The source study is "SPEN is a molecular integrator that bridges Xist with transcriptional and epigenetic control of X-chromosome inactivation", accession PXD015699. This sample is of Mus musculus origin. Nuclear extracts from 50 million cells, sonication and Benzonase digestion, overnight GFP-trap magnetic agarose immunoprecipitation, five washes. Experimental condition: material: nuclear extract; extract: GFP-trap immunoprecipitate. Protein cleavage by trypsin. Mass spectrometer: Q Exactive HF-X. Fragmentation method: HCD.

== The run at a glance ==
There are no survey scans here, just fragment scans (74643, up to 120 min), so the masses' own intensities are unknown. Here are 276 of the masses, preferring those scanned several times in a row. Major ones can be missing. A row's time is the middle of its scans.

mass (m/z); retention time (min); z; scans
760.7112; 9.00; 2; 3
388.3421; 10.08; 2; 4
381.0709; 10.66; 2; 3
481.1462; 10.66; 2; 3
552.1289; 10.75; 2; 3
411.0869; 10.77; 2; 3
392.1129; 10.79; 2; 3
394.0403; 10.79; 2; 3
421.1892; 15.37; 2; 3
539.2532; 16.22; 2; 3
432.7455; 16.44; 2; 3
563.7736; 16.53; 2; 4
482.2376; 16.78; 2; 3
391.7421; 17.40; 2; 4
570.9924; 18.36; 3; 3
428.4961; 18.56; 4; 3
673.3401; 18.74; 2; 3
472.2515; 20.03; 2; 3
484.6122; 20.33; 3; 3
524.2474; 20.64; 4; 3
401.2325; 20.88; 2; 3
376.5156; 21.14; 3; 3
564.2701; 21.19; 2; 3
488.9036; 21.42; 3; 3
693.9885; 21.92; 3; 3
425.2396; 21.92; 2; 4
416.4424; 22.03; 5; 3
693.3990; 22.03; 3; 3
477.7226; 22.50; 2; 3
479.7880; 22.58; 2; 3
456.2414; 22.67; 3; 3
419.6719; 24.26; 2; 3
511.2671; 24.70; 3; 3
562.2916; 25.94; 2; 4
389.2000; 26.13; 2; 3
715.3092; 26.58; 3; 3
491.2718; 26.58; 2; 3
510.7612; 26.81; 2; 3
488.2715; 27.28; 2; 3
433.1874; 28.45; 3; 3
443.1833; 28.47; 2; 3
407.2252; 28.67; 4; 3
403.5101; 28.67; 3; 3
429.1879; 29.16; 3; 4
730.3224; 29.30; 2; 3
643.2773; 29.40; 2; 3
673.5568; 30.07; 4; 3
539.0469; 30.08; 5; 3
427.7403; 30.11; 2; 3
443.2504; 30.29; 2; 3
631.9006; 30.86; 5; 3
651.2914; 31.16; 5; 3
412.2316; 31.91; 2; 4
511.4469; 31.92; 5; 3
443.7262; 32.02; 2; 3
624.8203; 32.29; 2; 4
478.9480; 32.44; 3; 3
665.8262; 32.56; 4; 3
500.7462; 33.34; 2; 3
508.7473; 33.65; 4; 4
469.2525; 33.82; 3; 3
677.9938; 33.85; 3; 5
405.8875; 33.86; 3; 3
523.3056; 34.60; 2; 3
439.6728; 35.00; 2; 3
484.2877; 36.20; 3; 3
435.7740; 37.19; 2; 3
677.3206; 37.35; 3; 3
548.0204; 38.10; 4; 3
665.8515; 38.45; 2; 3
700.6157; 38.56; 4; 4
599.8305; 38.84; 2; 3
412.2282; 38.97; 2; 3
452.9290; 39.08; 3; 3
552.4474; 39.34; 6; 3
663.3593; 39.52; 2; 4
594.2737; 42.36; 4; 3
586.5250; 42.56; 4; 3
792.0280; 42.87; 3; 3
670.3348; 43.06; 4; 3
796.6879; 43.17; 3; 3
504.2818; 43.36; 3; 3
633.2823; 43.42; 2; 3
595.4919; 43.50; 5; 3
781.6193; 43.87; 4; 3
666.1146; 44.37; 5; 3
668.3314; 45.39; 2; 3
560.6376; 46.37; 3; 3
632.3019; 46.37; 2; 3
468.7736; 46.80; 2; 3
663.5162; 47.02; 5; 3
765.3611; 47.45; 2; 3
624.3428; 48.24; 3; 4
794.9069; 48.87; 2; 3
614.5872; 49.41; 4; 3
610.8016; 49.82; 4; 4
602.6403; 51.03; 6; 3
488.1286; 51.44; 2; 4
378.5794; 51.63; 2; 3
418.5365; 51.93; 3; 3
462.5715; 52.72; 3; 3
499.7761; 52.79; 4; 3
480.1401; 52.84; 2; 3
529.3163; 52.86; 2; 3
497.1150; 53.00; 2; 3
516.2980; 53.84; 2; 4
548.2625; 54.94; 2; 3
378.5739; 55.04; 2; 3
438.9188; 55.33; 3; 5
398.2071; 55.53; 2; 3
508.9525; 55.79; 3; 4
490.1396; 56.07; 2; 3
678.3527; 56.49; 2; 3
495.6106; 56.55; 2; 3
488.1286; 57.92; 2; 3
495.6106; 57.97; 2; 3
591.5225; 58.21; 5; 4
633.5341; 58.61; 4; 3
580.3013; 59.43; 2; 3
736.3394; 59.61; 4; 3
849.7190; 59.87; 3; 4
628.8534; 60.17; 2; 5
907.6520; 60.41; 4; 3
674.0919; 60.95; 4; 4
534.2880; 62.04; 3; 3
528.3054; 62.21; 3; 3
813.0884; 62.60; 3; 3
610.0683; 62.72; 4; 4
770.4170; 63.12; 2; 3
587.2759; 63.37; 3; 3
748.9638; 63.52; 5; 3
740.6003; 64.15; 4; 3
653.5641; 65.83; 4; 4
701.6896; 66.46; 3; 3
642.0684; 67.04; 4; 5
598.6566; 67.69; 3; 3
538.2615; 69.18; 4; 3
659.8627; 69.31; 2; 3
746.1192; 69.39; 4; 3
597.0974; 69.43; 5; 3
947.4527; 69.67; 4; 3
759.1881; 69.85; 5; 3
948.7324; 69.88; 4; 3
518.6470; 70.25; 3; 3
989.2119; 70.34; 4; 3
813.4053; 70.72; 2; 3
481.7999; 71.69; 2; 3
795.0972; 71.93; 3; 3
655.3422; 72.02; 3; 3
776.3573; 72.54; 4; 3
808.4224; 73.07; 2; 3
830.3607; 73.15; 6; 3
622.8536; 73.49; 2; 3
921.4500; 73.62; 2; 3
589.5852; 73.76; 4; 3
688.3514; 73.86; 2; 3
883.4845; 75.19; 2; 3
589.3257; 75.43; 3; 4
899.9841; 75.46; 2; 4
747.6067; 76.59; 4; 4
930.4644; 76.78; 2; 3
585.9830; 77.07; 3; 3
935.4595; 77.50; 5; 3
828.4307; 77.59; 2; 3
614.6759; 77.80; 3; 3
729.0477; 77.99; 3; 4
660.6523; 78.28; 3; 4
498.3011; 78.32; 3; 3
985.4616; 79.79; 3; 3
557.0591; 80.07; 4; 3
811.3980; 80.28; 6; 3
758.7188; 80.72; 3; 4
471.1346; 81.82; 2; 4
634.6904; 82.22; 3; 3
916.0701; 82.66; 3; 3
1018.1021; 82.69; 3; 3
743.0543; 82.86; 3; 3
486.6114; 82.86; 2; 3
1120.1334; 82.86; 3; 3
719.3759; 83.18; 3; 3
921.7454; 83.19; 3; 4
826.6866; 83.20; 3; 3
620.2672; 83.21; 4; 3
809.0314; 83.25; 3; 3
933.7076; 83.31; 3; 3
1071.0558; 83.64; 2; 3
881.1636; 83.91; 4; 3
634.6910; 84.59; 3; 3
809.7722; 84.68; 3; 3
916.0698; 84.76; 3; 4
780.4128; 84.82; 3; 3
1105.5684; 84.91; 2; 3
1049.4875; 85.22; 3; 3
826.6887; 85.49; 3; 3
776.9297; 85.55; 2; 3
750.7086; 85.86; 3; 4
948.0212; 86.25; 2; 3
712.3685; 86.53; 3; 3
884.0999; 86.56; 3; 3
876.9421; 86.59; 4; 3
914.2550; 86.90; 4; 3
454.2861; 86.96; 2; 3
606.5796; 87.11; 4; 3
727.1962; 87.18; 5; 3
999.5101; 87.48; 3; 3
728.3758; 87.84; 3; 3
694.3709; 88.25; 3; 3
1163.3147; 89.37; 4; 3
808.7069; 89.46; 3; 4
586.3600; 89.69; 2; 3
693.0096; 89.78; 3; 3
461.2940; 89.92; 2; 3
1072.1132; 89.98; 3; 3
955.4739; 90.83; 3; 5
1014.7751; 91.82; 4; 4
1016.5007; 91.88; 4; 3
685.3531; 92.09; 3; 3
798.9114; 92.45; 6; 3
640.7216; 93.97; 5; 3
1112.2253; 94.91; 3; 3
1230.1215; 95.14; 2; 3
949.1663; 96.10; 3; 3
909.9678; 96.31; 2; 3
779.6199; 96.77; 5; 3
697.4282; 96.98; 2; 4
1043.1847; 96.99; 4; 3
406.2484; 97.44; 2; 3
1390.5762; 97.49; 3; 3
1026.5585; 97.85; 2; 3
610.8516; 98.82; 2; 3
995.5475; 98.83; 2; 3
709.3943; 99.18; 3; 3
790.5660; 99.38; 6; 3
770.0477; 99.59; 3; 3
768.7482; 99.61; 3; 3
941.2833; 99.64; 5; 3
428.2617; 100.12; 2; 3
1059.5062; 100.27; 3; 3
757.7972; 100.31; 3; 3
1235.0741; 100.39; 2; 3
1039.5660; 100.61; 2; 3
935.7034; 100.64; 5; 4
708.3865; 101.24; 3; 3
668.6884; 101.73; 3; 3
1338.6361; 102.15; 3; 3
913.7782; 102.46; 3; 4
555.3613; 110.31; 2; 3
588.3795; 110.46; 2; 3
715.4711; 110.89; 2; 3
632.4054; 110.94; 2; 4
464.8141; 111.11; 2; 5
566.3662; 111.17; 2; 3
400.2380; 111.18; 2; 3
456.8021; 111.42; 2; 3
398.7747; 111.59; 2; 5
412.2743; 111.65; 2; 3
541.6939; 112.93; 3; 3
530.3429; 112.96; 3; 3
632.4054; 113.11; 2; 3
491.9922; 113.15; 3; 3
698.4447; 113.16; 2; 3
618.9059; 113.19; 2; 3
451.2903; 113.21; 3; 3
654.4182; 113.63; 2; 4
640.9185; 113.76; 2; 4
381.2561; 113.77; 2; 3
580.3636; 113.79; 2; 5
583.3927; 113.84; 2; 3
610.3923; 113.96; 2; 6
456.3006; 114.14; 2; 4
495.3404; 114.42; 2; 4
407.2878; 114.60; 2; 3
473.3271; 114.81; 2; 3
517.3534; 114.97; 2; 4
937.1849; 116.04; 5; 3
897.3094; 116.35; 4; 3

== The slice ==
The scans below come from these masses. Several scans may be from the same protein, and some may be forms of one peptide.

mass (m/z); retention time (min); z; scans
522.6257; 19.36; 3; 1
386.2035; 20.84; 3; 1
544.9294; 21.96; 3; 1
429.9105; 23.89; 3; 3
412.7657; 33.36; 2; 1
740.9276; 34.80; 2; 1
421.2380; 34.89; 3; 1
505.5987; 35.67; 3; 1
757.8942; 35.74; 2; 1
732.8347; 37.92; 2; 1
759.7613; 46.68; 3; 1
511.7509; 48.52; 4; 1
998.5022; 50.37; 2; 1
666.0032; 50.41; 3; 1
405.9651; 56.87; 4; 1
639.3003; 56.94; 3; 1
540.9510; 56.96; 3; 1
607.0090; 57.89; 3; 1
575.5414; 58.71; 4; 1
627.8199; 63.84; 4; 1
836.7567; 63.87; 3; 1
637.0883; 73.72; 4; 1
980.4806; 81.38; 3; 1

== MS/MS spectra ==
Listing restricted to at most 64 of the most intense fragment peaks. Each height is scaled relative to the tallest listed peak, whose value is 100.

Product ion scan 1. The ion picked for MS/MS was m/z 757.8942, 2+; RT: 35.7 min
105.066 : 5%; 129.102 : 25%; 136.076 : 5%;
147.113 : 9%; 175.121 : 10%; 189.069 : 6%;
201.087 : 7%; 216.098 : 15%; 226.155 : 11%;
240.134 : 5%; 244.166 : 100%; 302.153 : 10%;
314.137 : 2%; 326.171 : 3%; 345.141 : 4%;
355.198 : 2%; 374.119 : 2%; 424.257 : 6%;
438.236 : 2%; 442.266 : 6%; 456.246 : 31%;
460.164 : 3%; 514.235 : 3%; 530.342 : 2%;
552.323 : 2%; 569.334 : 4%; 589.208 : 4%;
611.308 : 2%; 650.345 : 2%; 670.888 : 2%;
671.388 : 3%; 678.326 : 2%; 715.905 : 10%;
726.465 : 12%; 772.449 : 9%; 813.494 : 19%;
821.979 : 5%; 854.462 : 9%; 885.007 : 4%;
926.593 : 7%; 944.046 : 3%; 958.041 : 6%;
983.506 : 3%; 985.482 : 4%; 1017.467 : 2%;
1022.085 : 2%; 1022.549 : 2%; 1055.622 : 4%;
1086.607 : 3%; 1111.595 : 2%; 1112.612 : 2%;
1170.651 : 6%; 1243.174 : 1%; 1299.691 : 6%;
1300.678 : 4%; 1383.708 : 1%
Sequences that fit:
1. SQEDEISPVNKIR, very strong
Matched peaks: y1 at 175.121, b2 at 216.098, b3 at 345.141, int. EDE at 374.119, b4 at 460.164, y4 at 530.342, b5 at 589.208, y11^2+ at 650.345, y6 at 726.465, y7 at 813.494, y9 at 1055.622, y10 at 1170.651, y11 at 1299.691

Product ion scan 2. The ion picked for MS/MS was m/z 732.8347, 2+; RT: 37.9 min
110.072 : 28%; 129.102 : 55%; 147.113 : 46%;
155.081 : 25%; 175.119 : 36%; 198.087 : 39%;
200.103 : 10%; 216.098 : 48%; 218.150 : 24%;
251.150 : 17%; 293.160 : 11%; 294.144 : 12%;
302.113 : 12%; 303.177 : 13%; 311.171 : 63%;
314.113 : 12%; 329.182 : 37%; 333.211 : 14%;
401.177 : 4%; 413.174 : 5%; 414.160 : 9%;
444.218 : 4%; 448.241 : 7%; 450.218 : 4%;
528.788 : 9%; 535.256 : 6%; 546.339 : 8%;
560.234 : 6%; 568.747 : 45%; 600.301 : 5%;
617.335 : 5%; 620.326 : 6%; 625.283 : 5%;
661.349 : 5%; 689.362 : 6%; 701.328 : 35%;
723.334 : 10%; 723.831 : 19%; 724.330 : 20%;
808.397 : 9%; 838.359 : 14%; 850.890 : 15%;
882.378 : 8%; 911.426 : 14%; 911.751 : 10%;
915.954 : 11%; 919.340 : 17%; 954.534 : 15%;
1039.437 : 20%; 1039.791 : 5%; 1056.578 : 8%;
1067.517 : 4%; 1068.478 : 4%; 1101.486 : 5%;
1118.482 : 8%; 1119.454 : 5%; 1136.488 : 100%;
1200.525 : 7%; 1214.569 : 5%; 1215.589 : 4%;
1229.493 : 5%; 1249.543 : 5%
Sequences that fit:
1. QSIPSNDCSSLDAK, very strong
Matched peaks: y1-H2O at 129.102, y1 at 147.113, b2-H2O at 198.087, b2 at 216.098, y2 at 218.150, b3-H2O at 311.171, b3 at 329.182, int. PSND at 414.160, y11-NH3^2+ at 560.234, y11^2+ at 568.747, y6 at 620.326, y7 at 723.334, precursor-H2O^2+ at 723.831, precursor-H2O^2+ isotope at 724.330, y8 at 838.359, y10 at 1039.437, y11-H2O at 1118.482, y11-NH3 at 1119.454, y11 at 1136.488

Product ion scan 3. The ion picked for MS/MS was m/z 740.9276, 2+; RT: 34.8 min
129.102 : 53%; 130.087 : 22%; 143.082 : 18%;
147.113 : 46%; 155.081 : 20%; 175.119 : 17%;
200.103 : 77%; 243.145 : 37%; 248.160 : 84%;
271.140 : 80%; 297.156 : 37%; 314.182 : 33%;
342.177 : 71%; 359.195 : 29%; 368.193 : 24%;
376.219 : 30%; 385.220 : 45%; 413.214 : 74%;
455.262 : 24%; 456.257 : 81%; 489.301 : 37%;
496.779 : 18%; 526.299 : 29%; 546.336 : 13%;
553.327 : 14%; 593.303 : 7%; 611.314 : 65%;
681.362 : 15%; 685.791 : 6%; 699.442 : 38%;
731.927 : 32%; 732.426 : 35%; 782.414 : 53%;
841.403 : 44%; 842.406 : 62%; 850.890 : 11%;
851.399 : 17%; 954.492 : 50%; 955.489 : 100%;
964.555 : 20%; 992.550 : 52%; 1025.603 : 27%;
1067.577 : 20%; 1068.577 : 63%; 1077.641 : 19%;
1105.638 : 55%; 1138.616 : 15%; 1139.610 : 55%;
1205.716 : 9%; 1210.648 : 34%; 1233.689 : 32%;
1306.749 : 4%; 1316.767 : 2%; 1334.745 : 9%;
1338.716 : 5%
Sequences that fit:
1. IARDPQTPILQTK, very strong
Matched peaks: y1-H2O at 129.102, y1-NH3 at 130.087, y1 at 147.113, y2 at 248.160, y3-NH3 at 359.195, y3 at 376.219, b4 at 456.257, y4 at 489.301, b9^2+ at 496.779, b10^2+ at 553.327, b6 at 681.362, y6 at 699.442, precursor-H2O^2+ at 731.927, precursor-H2O^2+ isotope at 732.426, b7 at 782.414, a9 at 964.555, b9 at 992.550, y9 at 1025.603, a10 at 1077.641, b10 at 1105.638, b11 at 1233.689, a12 at 1306.749, b12 at 1334.745
Another precursor seems to contribute: AAGAAAIITEPEHTK (2+), giving b2 at 143.082, b3 at 200.103, b4 at 271.140, b5 at 342.177, y3 at 385.220, b6 at 413.214, b7 at 526.299, y5 at 611.314, y7 at 841.403, y8 at 954.492, y9 at 1067.577, y10 at 1138.616

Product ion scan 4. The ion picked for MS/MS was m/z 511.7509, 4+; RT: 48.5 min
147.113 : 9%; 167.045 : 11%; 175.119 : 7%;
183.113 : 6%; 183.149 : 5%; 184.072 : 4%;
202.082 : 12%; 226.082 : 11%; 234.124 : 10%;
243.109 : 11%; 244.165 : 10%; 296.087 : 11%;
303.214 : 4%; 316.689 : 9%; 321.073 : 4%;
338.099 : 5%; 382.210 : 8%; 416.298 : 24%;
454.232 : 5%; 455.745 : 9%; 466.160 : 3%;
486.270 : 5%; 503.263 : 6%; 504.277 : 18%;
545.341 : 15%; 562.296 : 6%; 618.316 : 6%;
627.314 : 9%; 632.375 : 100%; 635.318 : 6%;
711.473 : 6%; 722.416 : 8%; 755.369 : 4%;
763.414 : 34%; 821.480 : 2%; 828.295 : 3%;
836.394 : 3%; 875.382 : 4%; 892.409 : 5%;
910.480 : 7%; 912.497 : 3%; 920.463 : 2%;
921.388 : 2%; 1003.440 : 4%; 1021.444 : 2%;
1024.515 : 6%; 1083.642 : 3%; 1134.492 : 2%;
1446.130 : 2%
Sequences that fit:
1. NQEEYKEVNFMSELRK, very strong
Matched peaks: y1 at 147.113, b2-NH3 at 226.082, b2 at 243.109, y2 at 303.214, y5^2+ at 316.689, y6^2+ at 382.210, y3 at 416.298, y7^2+ at 455.745, int. SELR at 486.270, y4 at 545.341, y9^2+ at 562.296, y5 at 632.375, y6 at 763.414, y7 at 910.480, b7 at 921.388, b8-NH3 at 1003.440, y8 at 1024.515

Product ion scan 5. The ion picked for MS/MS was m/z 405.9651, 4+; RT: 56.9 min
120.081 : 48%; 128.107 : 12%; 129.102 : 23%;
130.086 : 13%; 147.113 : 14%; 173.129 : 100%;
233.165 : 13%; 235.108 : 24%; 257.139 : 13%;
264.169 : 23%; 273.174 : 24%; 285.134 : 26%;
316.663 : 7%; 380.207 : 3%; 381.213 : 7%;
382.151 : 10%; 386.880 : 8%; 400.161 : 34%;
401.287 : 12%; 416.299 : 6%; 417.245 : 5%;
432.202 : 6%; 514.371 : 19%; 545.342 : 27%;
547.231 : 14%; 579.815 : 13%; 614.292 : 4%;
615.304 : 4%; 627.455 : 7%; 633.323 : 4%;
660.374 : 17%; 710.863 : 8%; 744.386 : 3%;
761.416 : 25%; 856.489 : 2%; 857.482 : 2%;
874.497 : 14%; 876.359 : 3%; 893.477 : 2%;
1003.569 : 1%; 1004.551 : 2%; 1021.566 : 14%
Sequences that fit:
1. TVDFHFLTDERIK, very strong
Matched peaks: imm(F) at 120.081, y1-H2O at 129.102, y1-NH3 at 130.086, y1 at 147.113, a2 at 173.129, int. FH-CO at 257.139, y4-H2O^2+ at 264.169, y4^2+ at 273.174, int. FH at 285.134, y6^2+ at 381.213, y9^3+ at 386.880, int. DFH at 400.161, y3 at 416.299, int. FHF at 432.202, y4 at 545.342, int. DFHF at 547.231, y9^2+ at 579.815, y5 at 660.374, y11^2+ at 710.863, y6-NH3 at 744.386, y6 at 761.416, y7-H2O at 856.489, y7-NH3 at 857.482, y7 at 874.497, y8-NH3 at 1004.551, y8 at 1021.566

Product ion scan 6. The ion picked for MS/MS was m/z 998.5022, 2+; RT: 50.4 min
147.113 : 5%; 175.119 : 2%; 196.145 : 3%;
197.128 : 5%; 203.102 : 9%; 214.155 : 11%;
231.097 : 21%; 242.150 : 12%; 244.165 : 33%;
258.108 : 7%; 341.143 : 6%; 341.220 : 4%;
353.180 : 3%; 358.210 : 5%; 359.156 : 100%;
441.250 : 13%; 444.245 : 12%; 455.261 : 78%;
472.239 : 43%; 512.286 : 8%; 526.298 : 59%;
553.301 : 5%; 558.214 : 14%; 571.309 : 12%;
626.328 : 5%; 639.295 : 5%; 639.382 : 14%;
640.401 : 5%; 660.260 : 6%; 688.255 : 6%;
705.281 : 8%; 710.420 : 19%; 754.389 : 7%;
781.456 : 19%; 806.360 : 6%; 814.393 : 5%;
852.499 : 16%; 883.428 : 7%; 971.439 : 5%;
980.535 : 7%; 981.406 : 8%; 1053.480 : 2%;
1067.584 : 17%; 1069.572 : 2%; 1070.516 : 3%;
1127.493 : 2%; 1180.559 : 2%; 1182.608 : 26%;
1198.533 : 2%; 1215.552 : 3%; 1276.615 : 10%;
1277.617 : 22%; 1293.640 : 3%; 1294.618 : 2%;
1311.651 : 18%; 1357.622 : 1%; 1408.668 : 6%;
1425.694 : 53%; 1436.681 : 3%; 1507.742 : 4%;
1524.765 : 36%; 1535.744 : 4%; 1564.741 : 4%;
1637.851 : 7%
Sequences that fit:
1. TEQIVNEDSQAAALAPNPK, very strong
Matched peaks: y1 at 147.113, a2 at 203.102, int. QI-CO at 214.155, b2 at 231.097, int. QI at 242.150, y2 at 244.165, int. EQ at 258.108, b3-H2O at 341.143, int. QIV at 341.220, y3 at 358.210, b3 at 359.156, a4 at 444.245, y4 at 455.261, b4 at 472.239, y5 at 526.298, b5-H2O at 553.301, b5 at 571.309, y6 at 639.382, y7 at 710.420, y8 at 781.456, b7 at 814.393, y9 at 852.499, y11 at 1067.584, b10-NH3 at 1127.493, y12 at 1182.608, b11 at 1215.552, y13-H2O at 1293.640, y13-NH3 at 1294.618, y13 at 1311.651, b13 at 1357.622, y14-NH3 at 1408.668, y14 at 1425.694, y15-NH3 at 1507.742, y15 at 1524.765, y16 at 1637.851

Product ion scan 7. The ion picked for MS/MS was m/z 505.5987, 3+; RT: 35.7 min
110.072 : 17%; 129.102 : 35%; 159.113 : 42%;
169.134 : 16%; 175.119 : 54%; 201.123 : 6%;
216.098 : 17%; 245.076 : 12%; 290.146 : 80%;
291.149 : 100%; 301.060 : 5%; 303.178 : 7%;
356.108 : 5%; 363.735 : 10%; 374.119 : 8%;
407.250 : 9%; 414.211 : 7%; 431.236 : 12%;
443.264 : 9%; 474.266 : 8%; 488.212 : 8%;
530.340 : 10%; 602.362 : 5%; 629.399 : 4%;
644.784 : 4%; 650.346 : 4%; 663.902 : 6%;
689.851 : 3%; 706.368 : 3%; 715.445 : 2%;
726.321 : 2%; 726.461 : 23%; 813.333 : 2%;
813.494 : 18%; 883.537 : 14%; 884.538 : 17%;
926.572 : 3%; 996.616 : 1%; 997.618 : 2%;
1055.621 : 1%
Same neutral mass as scan 1, in a different charge state and at about the same time. Shared peaks include that scan's b2, y1, y4, y6, y7, y9 and y11^2+.
Sequences that fit:
1. SQEDEISPVNKIR, very strong
Matched peaks: y1 at 175.119, b2 at 216.098, int. EDE-H2O at 356.108, y6^2+ at 363.735, int. EDE at 374.119, y7^2+ at 407.250, y4 at 530.340, y11^2+ at 650.346, y6 at 726.461, y7 at 813.494, y8 at 926.572, y9 at 1055.621
Another precursor seems to contribute: SVNSKIPALKEGLR (3+), giving y4 at 474.266, y5 at 602.362, y6 at 715.445, y8 at 883.537, y9 at 996.616

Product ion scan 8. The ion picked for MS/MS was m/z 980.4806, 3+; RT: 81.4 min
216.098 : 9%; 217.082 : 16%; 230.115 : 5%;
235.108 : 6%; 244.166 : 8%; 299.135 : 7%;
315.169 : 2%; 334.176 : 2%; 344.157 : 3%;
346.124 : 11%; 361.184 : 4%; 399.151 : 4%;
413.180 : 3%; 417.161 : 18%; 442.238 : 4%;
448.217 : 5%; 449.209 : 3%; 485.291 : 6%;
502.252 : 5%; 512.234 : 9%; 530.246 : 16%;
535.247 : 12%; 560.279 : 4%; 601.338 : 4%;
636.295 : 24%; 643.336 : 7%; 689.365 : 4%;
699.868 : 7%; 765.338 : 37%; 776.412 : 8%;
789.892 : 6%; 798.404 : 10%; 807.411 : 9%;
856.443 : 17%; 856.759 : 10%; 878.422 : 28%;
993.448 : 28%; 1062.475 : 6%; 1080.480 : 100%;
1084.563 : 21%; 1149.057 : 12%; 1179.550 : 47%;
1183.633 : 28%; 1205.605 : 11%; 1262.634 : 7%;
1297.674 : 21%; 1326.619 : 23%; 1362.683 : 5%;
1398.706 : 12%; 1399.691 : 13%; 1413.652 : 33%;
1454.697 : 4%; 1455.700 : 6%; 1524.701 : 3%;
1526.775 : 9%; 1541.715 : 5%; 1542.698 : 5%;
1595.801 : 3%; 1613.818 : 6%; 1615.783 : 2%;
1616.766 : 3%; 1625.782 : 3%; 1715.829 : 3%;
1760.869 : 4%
Sequences that fit:
1. SEEALIGRLDVNTQSFVSDIETSSGER, very strong
Matched peaks: y4-NH3^2+ at 216.098, b2 at 217.082, int. TQ at 230.115, int. SF at 235.108, int. VNT at 315.169, int. SFV at 334.176, y3-NH3 at 344.157, b3 at 346.124, y3 at 361.184, b4-H2O at 399.151, b4 at 417.161, int. GRLD at 442.238, y4 at 448.217, a5 at 502.252, b5-H2O at 512.234, b5 at 530.246, y5 at 535.247, y6 at 636.295, b6 at 643.336, b13^2+ at 699.868, y7 at 765.338, b15-H2O^2+ at 798.404, b15^2+ at 807.411, y8 at 878.422, y9 at 993.448, y10-H2O at 1062.475, y10 at 1080.480, b10 at 1084.563, y21^2+ at 1149.057, y11 at 1179.550, b11 at 1183.633, y22^2+ at 1205.605, b12 at 1297.674, y12 at 1326.619, y13 at 1413.652, b14 at 1526.775, y14 at 1541.715, b15-H2O at 1595.801, b15 at 1613.818, b16 at 1760.869

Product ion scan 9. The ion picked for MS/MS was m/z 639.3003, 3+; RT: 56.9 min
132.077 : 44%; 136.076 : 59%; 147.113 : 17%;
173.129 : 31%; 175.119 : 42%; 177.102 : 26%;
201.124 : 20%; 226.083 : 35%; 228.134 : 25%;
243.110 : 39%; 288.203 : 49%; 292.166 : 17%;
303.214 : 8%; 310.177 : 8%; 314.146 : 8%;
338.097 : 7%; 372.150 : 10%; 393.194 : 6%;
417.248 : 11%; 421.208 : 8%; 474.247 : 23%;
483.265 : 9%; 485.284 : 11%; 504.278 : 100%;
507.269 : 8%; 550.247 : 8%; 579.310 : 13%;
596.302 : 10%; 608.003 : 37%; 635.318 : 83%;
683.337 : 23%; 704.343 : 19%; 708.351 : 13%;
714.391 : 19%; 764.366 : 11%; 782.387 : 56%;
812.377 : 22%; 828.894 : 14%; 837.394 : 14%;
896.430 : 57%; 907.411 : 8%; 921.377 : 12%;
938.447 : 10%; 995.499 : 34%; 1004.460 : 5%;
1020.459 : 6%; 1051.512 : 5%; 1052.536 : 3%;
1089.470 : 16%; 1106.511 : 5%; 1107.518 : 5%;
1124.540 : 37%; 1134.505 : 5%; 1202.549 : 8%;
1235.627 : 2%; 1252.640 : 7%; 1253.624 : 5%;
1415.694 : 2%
Relative to scan 4, the neutral mass is about 128.10 Da lighter. The peaks in common include that scan's b2. Shifted by that mass: that scan's y2 to 175.119 (y1 here), y3 to 288.203 (y2 here), y4 to 417.248 (y3 here), y5 to 504.278 (y4 here), y6 to 635.318 (y5 here).
Sequences that fit:
1. NQEEYKEVNFMSELR, very strong
Matched peaks: imm(Y) at 136.076, y1 at 175.119, b2-NH3 at 226.083, b2 at 243.110, y2 at 288.203, int. YK at 292.166, b3 at 372.150, y3 at 417.248, int. EYK at 421.208, y4 at 504.278, int. EEYK at 550.247, y5 at 635.318, y11^2+ at 708.351, y6 at 782.387, y13^2+ at 837.394, y7 at 896.430, y8 at 995.499, b8 at 1020.459, a9 at 1106.511, y9-NH3 at 1107.518, y9 at 1124.540, b9 at 1134.505, y10 at 1252.640, y11 at 1415.694

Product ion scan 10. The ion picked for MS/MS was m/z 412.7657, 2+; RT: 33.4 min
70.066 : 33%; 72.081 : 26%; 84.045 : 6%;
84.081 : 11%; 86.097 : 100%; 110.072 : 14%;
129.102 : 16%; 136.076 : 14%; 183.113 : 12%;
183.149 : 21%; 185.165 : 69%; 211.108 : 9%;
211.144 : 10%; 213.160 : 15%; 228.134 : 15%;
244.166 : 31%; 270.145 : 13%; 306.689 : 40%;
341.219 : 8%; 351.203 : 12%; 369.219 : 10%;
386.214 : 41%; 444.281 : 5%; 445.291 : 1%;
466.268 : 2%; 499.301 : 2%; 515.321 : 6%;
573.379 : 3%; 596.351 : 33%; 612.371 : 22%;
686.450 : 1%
Sequences that fit:
1. VIPATVPK, strong
Matched peaks: imm(P) at 70.066, imm(V) at 72.081, imm(K-NH3) at 84.081, imm(L/I) at 86.097, y1-H2O at 129.102, int. IP-CO at 183.149, a2 at 185.165, int. IP at 211.144, b2 at 213.160, y2 at 244.166, int. PAT at 270.145, y6^2+ at 306.689, y4 at 444.281, int. PATVP at 466.268, y5 at 515.321, y6 at 612.371

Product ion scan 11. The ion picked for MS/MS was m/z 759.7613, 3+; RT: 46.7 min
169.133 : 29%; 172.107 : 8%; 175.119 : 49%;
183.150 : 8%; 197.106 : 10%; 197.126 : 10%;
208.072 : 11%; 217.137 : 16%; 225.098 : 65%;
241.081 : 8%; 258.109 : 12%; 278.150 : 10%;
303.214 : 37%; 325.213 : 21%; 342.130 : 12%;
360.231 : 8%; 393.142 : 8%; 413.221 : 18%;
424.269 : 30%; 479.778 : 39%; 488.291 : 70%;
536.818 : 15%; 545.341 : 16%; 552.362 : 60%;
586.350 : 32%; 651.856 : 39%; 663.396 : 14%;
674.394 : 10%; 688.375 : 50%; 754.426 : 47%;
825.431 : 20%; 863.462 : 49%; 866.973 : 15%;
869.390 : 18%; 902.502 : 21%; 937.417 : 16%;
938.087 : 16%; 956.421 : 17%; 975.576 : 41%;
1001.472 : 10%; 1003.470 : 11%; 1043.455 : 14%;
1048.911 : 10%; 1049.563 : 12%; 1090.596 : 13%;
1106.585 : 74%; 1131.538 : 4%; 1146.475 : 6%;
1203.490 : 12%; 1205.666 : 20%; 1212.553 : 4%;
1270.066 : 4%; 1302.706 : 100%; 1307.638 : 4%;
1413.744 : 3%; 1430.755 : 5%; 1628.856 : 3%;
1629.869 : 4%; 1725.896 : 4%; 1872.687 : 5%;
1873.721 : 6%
Sequences that fit:
1. RAPVKPPTQPVGFDLEIEKR, very strong
Matched peaks: y1 at 175.119, y2 at 303.214, b6^2+ at 325.213, b4 at 424.269, b9-NH3^2+ at 479.778, b9^2+ at 488.291, b10^2+ at 536.818, y4 at 545.341, b5 at 552.362, b11^2+ at 586.350, y11^2+ at 651.856, y15^2+ at 863.462, b16^2+ at 866.973, y7 at 902.502, b9 at 975.576, y8 at 1049.563, y9 at 1106.585, y11 at 1302.706, y12-NH3 at 1413.744, y12 at 1430.755, y14 at 1628.856, y14 isotope at 1629.869

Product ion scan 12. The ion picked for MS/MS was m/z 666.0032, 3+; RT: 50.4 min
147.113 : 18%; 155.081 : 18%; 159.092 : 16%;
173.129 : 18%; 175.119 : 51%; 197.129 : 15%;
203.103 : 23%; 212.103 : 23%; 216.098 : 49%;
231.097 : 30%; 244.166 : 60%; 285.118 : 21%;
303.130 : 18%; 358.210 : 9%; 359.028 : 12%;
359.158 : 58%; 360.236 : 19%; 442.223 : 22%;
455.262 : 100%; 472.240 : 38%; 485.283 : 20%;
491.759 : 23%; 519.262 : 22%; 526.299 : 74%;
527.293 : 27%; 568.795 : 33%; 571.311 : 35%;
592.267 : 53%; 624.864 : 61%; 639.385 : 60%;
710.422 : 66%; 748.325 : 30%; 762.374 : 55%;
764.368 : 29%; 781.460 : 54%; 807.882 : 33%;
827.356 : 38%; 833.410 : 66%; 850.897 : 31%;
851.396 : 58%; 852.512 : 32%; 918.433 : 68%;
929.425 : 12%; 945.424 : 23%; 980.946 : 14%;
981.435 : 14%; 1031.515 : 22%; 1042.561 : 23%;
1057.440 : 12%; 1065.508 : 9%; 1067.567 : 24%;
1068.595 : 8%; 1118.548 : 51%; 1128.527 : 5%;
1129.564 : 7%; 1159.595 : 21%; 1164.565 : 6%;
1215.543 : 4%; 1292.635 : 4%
The same neutral mass as scan 6, at another charge and at about the same time. Shared peaks include scan 6's y1, y2, y3, y4, y5, y6, y7 and y8.
Sequences that fit:
1. TEQIVNEDSQAAALAPNPK, very strong
Matched peaks: y1 at 147.113, a2 at 203.103, b2 at 231.097, y2 at 244.166, y3 at 358.210, b3 at 359.158, y4 at 455.262, b4 at 472.240, y5 at 526.299, b5 at 571.311, y6 at 639.385, y7 at 710.422, y8 at 781.460, b8 at 929.425, b11 at 1215.543

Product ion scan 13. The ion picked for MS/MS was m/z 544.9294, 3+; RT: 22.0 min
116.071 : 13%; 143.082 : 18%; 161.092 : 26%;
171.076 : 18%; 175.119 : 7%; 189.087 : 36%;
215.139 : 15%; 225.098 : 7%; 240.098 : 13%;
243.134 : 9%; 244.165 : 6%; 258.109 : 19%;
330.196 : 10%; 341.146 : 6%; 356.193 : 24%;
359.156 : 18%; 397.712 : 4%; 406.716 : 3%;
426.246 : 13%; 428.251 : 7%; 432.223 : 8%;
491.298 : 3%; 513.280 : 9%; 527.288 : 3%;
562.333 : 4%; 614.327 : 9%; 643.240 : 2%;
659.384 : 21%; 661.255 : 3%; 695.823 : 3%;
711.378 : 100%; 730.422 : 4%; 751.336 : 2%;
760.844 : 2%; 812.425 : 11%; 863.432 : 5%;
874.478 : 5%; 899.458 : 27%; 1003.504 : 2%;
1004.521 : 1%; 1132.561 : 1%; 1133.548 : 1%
Sequences that fit:
1. LEEEEEGSAPATSRK, very strong
Matched peaks: a2 at 215.139, b2 at 243.134, y6^2+ at 330.196, y4 at 491.298, y5 at 562.333, y6 at 659.384, y13^2+ at 695.823, y7 at 730.422, y14-H2O^2+ at 751.336, y9 at 874.478, y11 at 1132.561
Another precursor seems to contribute: STSTPTSPGPR (2+), giving y1 at 175.119, b2 at 189.087, y4 at 426.246, y5 at 513.280, y6 at 614.327, y7 at 711.378, y8 at 812.425, y9 at 899.458

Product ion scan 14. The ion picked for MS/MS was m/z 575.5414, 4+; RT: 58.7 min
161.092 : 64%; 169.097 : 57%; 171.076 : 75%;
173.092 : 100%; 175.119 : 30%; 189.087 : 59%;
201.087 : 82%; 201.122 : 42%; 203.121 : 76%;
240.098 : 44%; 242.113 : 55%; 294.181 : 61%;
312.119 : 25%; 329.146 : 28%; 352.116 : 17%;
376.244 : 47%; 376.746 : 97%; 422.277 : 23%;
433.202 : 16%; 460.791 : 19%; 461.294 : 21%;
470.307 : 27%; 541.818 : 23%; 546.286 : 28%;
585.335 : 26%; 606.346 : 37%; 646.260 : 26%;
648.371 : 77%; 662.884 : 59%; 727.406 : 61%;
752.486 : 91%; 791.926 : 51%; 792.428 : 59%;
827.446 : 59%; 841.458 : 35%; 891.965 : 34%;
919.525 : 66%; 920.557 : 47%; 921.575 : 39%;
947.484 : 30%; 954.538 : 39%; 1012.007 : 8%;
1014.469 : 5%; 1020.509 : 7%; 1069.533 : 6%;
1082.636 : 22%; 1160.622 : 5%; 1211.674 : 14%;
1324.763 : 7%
Sequences that fit:
1. STAEQEAEELEKLQQYKFK, very strong
Matched peaks: a2 at 161.092, b2-H2O at 171.076, int. TA at 173.092, b2 at 189.087, int. AE at 201.087, b3-H2O at 242.113, y2 at 294.181, int. AEQ at 329.146, y3 at 422.277, y8^2+ at 541.818, y4 at 585.335, y9^2+ at 606.346, b6 at 646.260, y10^2+ at 662.884, y11^2+ at 727.406, y12^2+ at 791.926, y12^2+ isotope at 792.428, y13^2+ at 827.446, y6 at 841.458, y14^2+ at 891.965, y15-NH3^2+ at 947.484, y7 at 954.538, y16-NH3^2+ at 1012.007, y16^2+ at 1020.509, y8 at 1082.636, y9 at 1211.674, y10 at 1324.763

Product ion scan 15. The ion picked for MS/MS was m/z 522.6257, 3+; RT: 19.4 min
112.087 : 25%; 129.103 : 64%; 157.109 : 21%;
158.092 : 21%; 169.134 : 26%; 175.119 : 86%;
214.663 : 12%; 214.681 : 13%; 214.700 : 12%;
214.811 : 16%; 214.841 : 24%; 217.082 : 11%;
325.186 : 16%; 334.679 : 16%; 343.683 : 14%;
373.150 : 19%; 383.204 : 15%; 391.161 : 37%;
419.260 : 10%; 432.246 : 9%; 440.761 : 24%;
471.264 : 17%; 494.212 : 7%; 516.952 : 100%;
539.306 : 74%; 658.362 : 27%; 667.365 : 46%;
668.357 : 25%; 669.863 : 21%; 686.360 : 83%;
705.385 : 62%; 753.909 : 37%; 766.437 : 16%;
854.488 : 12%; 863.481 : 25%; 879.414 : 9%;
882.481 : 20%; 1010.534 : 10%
Sequences that fit:
1. RAVSGNTPVQPQRR, very strong
Matched peaks: imm(R-NH3) at 112.087, y1-H2O at 157.109, y1-NH3 at 158.092, y1 at 175.119, int. PVQ at 325.186, b7-H2O^2+ at 334.679, b7^2+ at 343.683, b8-H2O^2+ at 383.204, y7-NH3^2+ at 432.246, y7^2+ at 440.761, b5 at 471.264, precursor-NH3^3+ at 516.952, y4-NH3 at 539.306, a7 at 658.362, y5-NH3 at 667.365, y12^2+ at 669.863, b7 at 686.360, y13^2+ at 705.385, y6-NH3 at 766.437, a9 at 854.488, y7-NH3 at 863.481, b9 at 882.481, b10 at 1010.534

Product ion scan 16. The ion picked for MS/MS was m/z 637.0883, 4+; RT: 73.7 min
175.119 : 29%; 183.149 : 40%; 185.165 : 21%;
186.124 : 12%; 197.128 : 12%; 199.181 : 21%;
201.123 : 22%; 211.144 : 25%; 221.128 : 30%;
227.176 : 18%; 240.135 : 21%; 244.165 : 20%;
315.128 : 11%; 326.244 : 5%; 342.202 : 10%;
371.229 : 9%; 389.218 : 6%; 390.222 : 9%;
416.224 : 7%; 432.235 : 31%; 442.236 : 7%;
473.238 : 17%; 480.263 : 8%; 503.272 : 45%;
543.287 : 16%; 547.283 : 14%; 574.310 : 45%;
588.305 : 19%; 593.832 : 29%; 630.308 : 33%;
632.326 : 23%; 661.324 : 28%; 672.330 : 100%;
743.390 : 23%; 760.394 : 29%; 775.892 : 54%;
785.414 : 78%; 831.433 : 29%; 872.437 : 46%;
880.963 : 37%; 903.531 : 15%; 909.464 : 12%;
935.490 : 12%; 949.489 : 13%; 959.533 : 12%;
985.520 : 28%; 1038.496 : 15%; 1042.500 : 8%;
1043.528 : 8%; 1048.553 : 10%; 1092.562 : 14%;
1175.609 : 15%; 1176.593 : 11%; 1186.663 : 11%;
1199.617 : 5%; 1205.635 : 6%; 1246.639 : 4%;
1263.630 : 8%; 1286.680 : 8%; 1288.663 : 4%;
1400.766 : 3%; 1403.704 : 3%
Sequences that fit:
1. SRGLEEIPIFDISEKAVNGVESR, very strong
Matched peaks: y1 at 175.119, int. IP-CO at 183.149, int. IS at 201.123, int. IP at 211.144, y8^2+ at 416.224, y4-NH3 at 473.238, y9^2+ at 480.263, b5 at 543.287, y5 at 547.283, y11^2+ at 588.305, y6 at 661.324, b6 at 672.330, y7 at 760.394, y14^2+ at 775.892, b7 at 785.414, y8 at 831.433, y16-NH3^2+ at 872.437, y16^2+ at 880.963, y9 at 959.533, y11 at 1175.609, y13 at 1403.704

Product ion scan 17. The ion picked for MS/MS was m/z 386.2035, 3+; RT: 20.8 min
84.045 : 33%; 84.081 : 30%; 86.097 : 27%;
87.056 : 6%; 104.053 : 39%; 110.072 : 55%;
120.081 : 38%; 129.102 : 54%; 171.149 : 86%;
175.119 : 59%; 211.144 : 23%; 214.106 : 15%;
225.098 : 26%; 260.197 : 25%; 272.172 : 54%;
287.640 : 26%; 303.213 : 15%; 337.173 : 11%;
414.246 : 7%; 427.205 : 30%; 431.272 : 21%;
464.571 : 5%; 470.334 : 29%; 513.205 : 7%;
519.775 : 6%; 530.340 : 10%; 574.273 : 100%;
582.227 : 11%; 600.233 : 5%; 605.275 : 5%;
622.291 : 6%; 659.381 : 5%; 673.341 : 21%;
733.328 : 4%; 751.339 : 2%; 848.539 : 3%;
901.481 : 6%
Sequences that fit:
1. SHSSNSSPIIK, very strong
Matched peaks: imm(K-NH3) at 84.081, imm(L/I) at 86.097, imm(N) at 87.056, imm(H) at 110.072, y1-H2O at 129.102, b2 at 225.098, y2 at 260.197, y4 at 470.334, b5 at 513.205, b6-H2O at 582.227, b6 at 600.233

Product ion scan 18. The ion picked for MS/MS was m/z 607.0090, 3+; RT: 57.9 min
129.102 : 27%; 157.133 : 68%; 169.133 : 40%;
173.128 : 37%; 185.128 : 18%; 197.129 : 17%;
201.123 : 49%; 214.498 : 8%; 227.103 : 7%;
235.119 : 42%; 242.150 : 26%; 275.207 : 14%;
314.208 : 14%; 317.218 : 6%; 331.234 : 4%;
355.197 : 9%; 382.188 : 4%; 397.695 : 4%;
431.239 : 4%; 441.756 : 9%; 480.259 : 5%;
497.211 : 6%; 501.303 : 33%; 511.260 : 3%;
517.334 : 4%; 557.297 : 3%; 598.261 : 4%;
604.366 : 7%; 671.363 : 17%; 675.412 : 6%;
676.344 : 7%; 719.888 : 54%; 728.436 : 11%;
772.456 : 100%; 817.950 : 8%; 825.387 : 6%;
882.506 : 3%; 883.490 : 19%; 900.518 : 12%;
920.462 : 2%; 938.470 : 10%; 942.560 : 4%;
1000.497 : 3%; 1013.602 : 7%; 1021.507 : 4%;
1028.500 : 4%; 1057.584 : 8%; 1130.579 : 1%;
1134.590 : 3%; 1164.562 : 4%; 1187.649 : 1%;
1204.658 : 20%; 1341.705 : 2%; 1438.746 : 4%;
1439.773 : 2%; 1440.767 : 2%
Sequences that fit:
1. ALPVPHFDTINLPEKK, very strong
Matched peaks: y1-H2O at 129.102, a2 at 157.133, b2 at 185.128, y4-H2O^2+ at 242.150, y2 at 275.207, int. PEK at 355.197, int. PHF at 382.188, int. PVPH at 431.239, int. PHFD at 497.211, y4 at 501.303, int. PHFDT at 598.261, y11^2+ at 671.363, y12^2+ at 719.888, y6 at 728.436, y14^2+ at 817.950, y8 at 942.560, y9 at 1057.584, y10 at 1204.658, y11 at 1341.705

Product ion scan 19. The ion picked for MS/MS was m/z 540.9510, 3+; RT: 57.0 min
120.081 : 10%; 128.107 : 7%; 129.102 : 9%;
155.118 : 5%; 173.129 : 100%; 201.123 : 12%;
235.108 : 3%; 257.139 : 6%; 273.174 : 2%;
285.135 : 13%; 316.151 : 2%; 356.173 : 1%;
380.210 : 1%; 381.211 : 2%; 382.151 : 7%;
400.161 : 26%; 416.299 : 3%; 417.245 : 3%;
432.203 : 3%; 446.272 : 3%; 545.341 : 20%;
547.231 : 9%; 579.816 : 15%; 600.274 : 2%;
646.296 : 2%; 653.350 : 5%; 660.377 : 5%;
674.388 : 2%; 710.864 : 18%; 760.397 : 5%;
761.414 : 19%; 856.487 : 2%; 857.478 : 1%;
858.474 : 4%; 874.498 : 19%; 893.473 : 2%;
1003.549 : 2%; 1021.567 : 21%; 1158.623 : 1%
The same neutral mass as scan 5, in a different charge state and at about the same time. Recurring here: scan 5's y4, y4^2+, y6, y6^2+, y7, y8, y9^2+ and y11^2+.
Sequences that fit:
1. TVDFHFLTDERIK, very strong
Matched peaks: imm(F) at 120.081, y1-H2O at 129.102, a2 at 173.129, b2 at 201.123, int. FH-CO at 257.139, y4^2+ at 273.174, int. FH at 285.135, b3 at 316.151, y6^2+ at 381.211, int. DFH at 400.161, y3 at 416.299, int. FHF at 432.203, y4 at 545.341, int. DFHF at 547.231, y9^2+ at 579.816, b5 at 600.274, y10^2+ at 653.350, y11^2+ at 710.864, y12^2+ at 760.397, y6 at 761.414, y7-H2O at 856.487, y7-NH3 at 857.478, y7 at 874.498, y8-H2O at 1003.549, y8 at 1021.567, y9 at 1158.623

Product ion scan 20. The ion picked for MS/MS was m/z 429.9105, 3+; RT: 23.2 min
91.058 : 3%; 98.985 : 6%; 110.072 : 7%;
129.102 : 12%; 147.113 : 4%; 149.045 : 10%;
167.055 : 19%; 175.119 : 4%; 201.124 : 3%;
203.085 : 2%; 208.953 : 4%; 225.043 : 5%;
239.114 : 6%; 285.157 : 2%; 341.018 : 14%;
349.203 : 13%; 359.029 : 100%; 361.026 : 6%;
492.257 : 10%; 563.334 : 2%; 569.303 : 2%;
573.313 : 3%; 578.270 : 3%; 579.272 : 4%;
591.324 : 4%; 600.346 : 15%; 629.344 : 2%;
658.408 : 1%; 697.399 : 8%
Sequences that fit:
1. HTVPGVPPAREK, strong
Matched peaks: imm(H) at 110.072, y1-H2O at 129.102, y1 at 147.113, b2 at 239.114, y6^2+ at 349.203, b5 at 492.257, a6 at 563.334, b6-H2O at 573.313, b6 at 591.324, y5 at 600.346, y6 at 697.399

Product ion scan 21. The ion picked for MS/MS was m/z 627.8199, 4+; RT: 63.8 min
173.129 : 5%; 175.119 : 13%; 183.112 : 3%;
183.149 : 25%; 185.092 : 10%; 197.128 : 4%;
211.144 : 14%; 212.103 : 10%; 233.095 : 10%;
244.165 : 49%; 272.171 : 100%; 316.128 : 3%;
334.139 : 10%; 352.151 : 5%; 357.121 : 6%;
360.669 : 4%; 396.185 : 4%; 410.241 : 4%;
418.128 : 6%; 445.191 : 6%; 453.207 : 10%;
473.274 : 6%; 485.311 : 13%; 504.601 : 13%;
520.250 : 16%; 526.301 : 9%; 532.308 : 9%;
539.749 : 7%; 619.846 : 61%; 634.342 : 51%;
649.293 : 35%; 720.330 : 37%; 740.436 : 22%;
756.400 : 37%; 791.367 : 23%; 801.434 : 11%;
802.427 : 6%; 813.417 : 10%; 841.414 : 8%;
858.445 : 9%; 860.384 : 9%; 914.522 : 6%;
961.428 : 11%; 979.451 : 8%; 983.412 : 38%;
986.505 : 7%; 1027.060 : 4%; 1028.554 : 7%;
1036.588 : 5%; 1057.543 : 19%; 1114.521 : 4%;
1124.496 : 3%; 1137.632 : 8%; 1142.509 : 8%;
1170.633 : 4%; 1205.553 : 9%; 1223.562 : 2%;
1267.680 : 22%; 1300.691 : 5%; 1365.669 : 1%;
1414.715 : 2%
Sequences that fit:
1. RTFDEAASTYVPIAQQVEAFHK, very strong
Matched peaks: int. STY-H2O at 334.139, int. STY at 352.151, b6^2+ at 360.669, b7^2+ at 396.185, int. PIAQ at 410.241, int. YVPI at 473.274, b4 at 520.250, y11^2+ at 634.342, b5 at 649.293, b6 at 720.330, y13-H2O^2+ at 756.400, b7 at 791.367, y7-NH3 at 841.414, y7 at 858.445, b8-H2O at 860.384, b9-H2O at 961.428, b9 at 979.451, y8 at 986.505, y9 at 1057.543, a10 at 1114.521, b10-H2O at 1124.496, b10 at 1142.509, y10 at 1170.633, b11-H2O at 1223.562, y11 at 1267.680

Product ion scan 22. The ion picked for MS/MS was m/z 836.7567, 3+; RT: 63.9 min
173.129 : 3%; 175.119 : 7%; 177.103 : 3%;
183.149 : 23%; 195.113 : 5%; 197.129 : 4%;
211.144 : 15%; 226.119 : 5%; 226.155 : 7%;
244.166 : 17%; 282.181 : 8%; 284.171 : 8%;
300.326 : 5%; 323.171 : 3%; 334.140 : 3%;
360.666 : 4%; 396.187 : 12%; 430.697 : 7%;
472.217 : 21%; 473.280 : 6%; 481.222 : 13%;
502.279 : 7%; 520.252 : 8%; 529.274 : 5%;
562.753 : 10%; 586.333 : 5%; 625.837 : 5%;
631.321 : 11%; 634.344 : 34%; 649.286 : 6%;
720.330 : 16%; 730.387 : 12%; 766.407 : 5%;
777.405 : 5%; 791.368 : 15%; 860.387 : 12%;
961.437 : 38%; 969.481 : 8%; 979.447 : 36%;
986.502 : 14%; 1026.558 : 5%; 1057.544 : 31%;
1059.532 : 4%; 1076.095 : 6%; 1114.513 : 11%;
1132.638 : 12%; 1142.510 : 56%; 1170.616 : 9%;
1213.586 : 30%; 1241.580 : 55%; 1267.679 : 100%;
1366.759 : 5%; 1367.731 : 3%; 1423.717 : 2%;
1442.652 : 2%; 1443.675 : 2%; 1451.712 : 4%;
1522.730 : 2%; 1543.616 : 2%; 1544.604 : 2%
Same neutral mass as scan 21, at another charge and at about the same time. Shared peaks include scan 21's b7^2+, b9, b10, y8, y9, y10, y11 and y11^2+.
Sequences that fit:
1. RTFDEAASTYVPIAQQVEAFHK, very strong
Matched peaks: int. PI-CO at 183.149, int. VP at 197.129, int. PI at 211.144, int. PIA at 282.181, y2 at 284.171, b6^2+ at 360.666, b7^2+ at 396.187, b8-H2O^2+ at 430.697, b9-H2O^2+ at 481.222, y4 at 502.279, b4 at 520.252, y9^2+ at 529.274, b10-H2O^2+ at 562.753, y11-NH3^2+ at 625.837, y5 at 631.321, y11^2+ at 634.344, b5 at 649.286, b6 at 720.330, y6 at 730.387, b7 at 791.368, b8-H2O at 860.387, b9-H2O at 961.437, y8-NH3 at 969.481, b9 at 979.447, y8 at 986.502, y9 at 1057.544, a10 at 1114.513, b10 at 1142.510, y10 at 1170.616, a11 at 1213.586, b11 at 1241.580, y11 at 1267.679, y12 at 1366.759, a13 at 1423.717, b13 at 1451.712

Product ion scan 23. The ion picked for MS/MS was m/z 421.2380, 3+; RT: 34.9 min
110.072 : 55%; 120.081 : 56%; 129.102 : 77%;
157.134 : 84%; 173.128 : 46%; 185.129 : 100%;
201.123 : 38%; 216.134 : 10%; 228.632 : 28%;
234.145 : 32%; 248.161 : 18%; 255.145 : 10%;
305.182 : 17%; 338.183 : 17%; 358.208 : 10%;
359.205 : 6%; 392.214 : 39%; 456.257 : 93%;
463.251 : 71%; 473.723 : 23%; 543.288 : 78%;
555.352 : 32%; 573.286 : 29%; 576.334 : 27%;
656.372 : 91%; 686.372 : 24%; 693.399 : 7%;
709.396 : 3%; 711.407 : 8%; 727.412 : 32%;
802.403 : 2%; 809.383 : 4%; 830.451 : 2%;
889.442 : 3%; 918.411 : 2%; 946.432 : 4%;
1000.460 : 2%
Sequences that fit:
1. VKETDILASASK, very strong
Matched peaks: y1-H2O at 129.102, y2-H2O at 216.134, y2 at 234.145, y3 at 305.182, y4 at 392.214, y5 at 463.251, b5 at 573.286, y6 at 576.334, b6 at 686.372
Another precursor seems to contribute: LALSPSPR (2+), giving b2 at 185.129, y3 at 359.205, y4 at 456.257, y5 at 543.288, y6 at 656.372, y7 at 727.412

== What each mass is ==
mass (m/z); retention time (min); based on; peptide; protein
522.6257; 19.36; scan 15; RAVSGNTPVQPQRR; Tpx2
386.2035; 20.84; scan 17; SHSSNSSPIIK; Rif1
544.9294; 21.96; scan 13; LEEEEEGSAPATSRK; Tpx2
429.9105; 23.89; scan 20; HTVPGVPPAREK; Tpx2
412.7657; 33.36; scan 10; VIPATVPK; Tpx2
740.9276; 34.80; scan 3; IARDPQTPILQTK; Tpx2
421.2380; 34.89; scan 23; VKETDILASASK; Rif1
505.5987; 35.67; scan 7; SQEDEISPVNKIR; Rif1
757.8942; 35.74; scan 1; SQEDEISPVNKIR; Rif1
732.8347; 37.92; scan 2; QSIPSNDCSSLDAK; Tpx2
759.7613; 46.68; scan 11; RAPVKPPTQPVGFDLEIEKR; Tpx2
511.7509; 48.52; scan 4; NQEEYKEVNFMSELRK; Tpx2
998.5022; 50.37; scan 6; TEQIVNEDSQAAALAPNPK; Rif1
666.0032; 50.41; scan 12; TEQIVNEDSQAAALAPNPK; Rif1
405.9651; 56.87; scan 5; TVDFHFLTDERIK; Tpx2
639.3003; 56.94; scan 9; NQEEYKEVNFMSELR; Tpx2
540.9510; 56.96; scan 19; TVDFHFLTDERIK; Tpx2
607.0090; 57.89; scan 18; ALPVPHFDTINLPEKK; Tpx2
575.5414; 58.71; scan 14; STAEQEAEELEKLQQYKFK; Tpx2
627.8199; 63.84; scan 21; RTFDEAASTYVPIAQQVEAFHK; Tpx2
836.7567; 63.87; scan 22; RTFDEAASTYVPIAQQVEAFHK; Tpx2
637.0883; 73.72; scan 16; SRGLEEIPIFDISEKAVNGVESR; Rif1
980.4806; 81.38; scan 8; SEEALIGRLDVNTQSFVSDIETSSGER; a variant or close relative of Rif1

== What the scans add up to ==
- Scans 1, 6, 7, 8, 12, 16, 17 and 23: 6 peptides of Telomere-associated protein RIF1 (Rif1, Q6PR54) or of its close relatives.
- Scans 2, 3, 4, 5, 9, 10, 11, 13, 14, 15, 18, 19, 20, 21 and 22: 13 peptides of Targeting protein for Xklp2 (Tpx2, A2APB8). These scans cover residues 93-120, 169-183, 196-207, 259-271, 276-291, 317-338, 363-375, 385-403, 421-440, 478-485 and 567-582 of its 745 residues.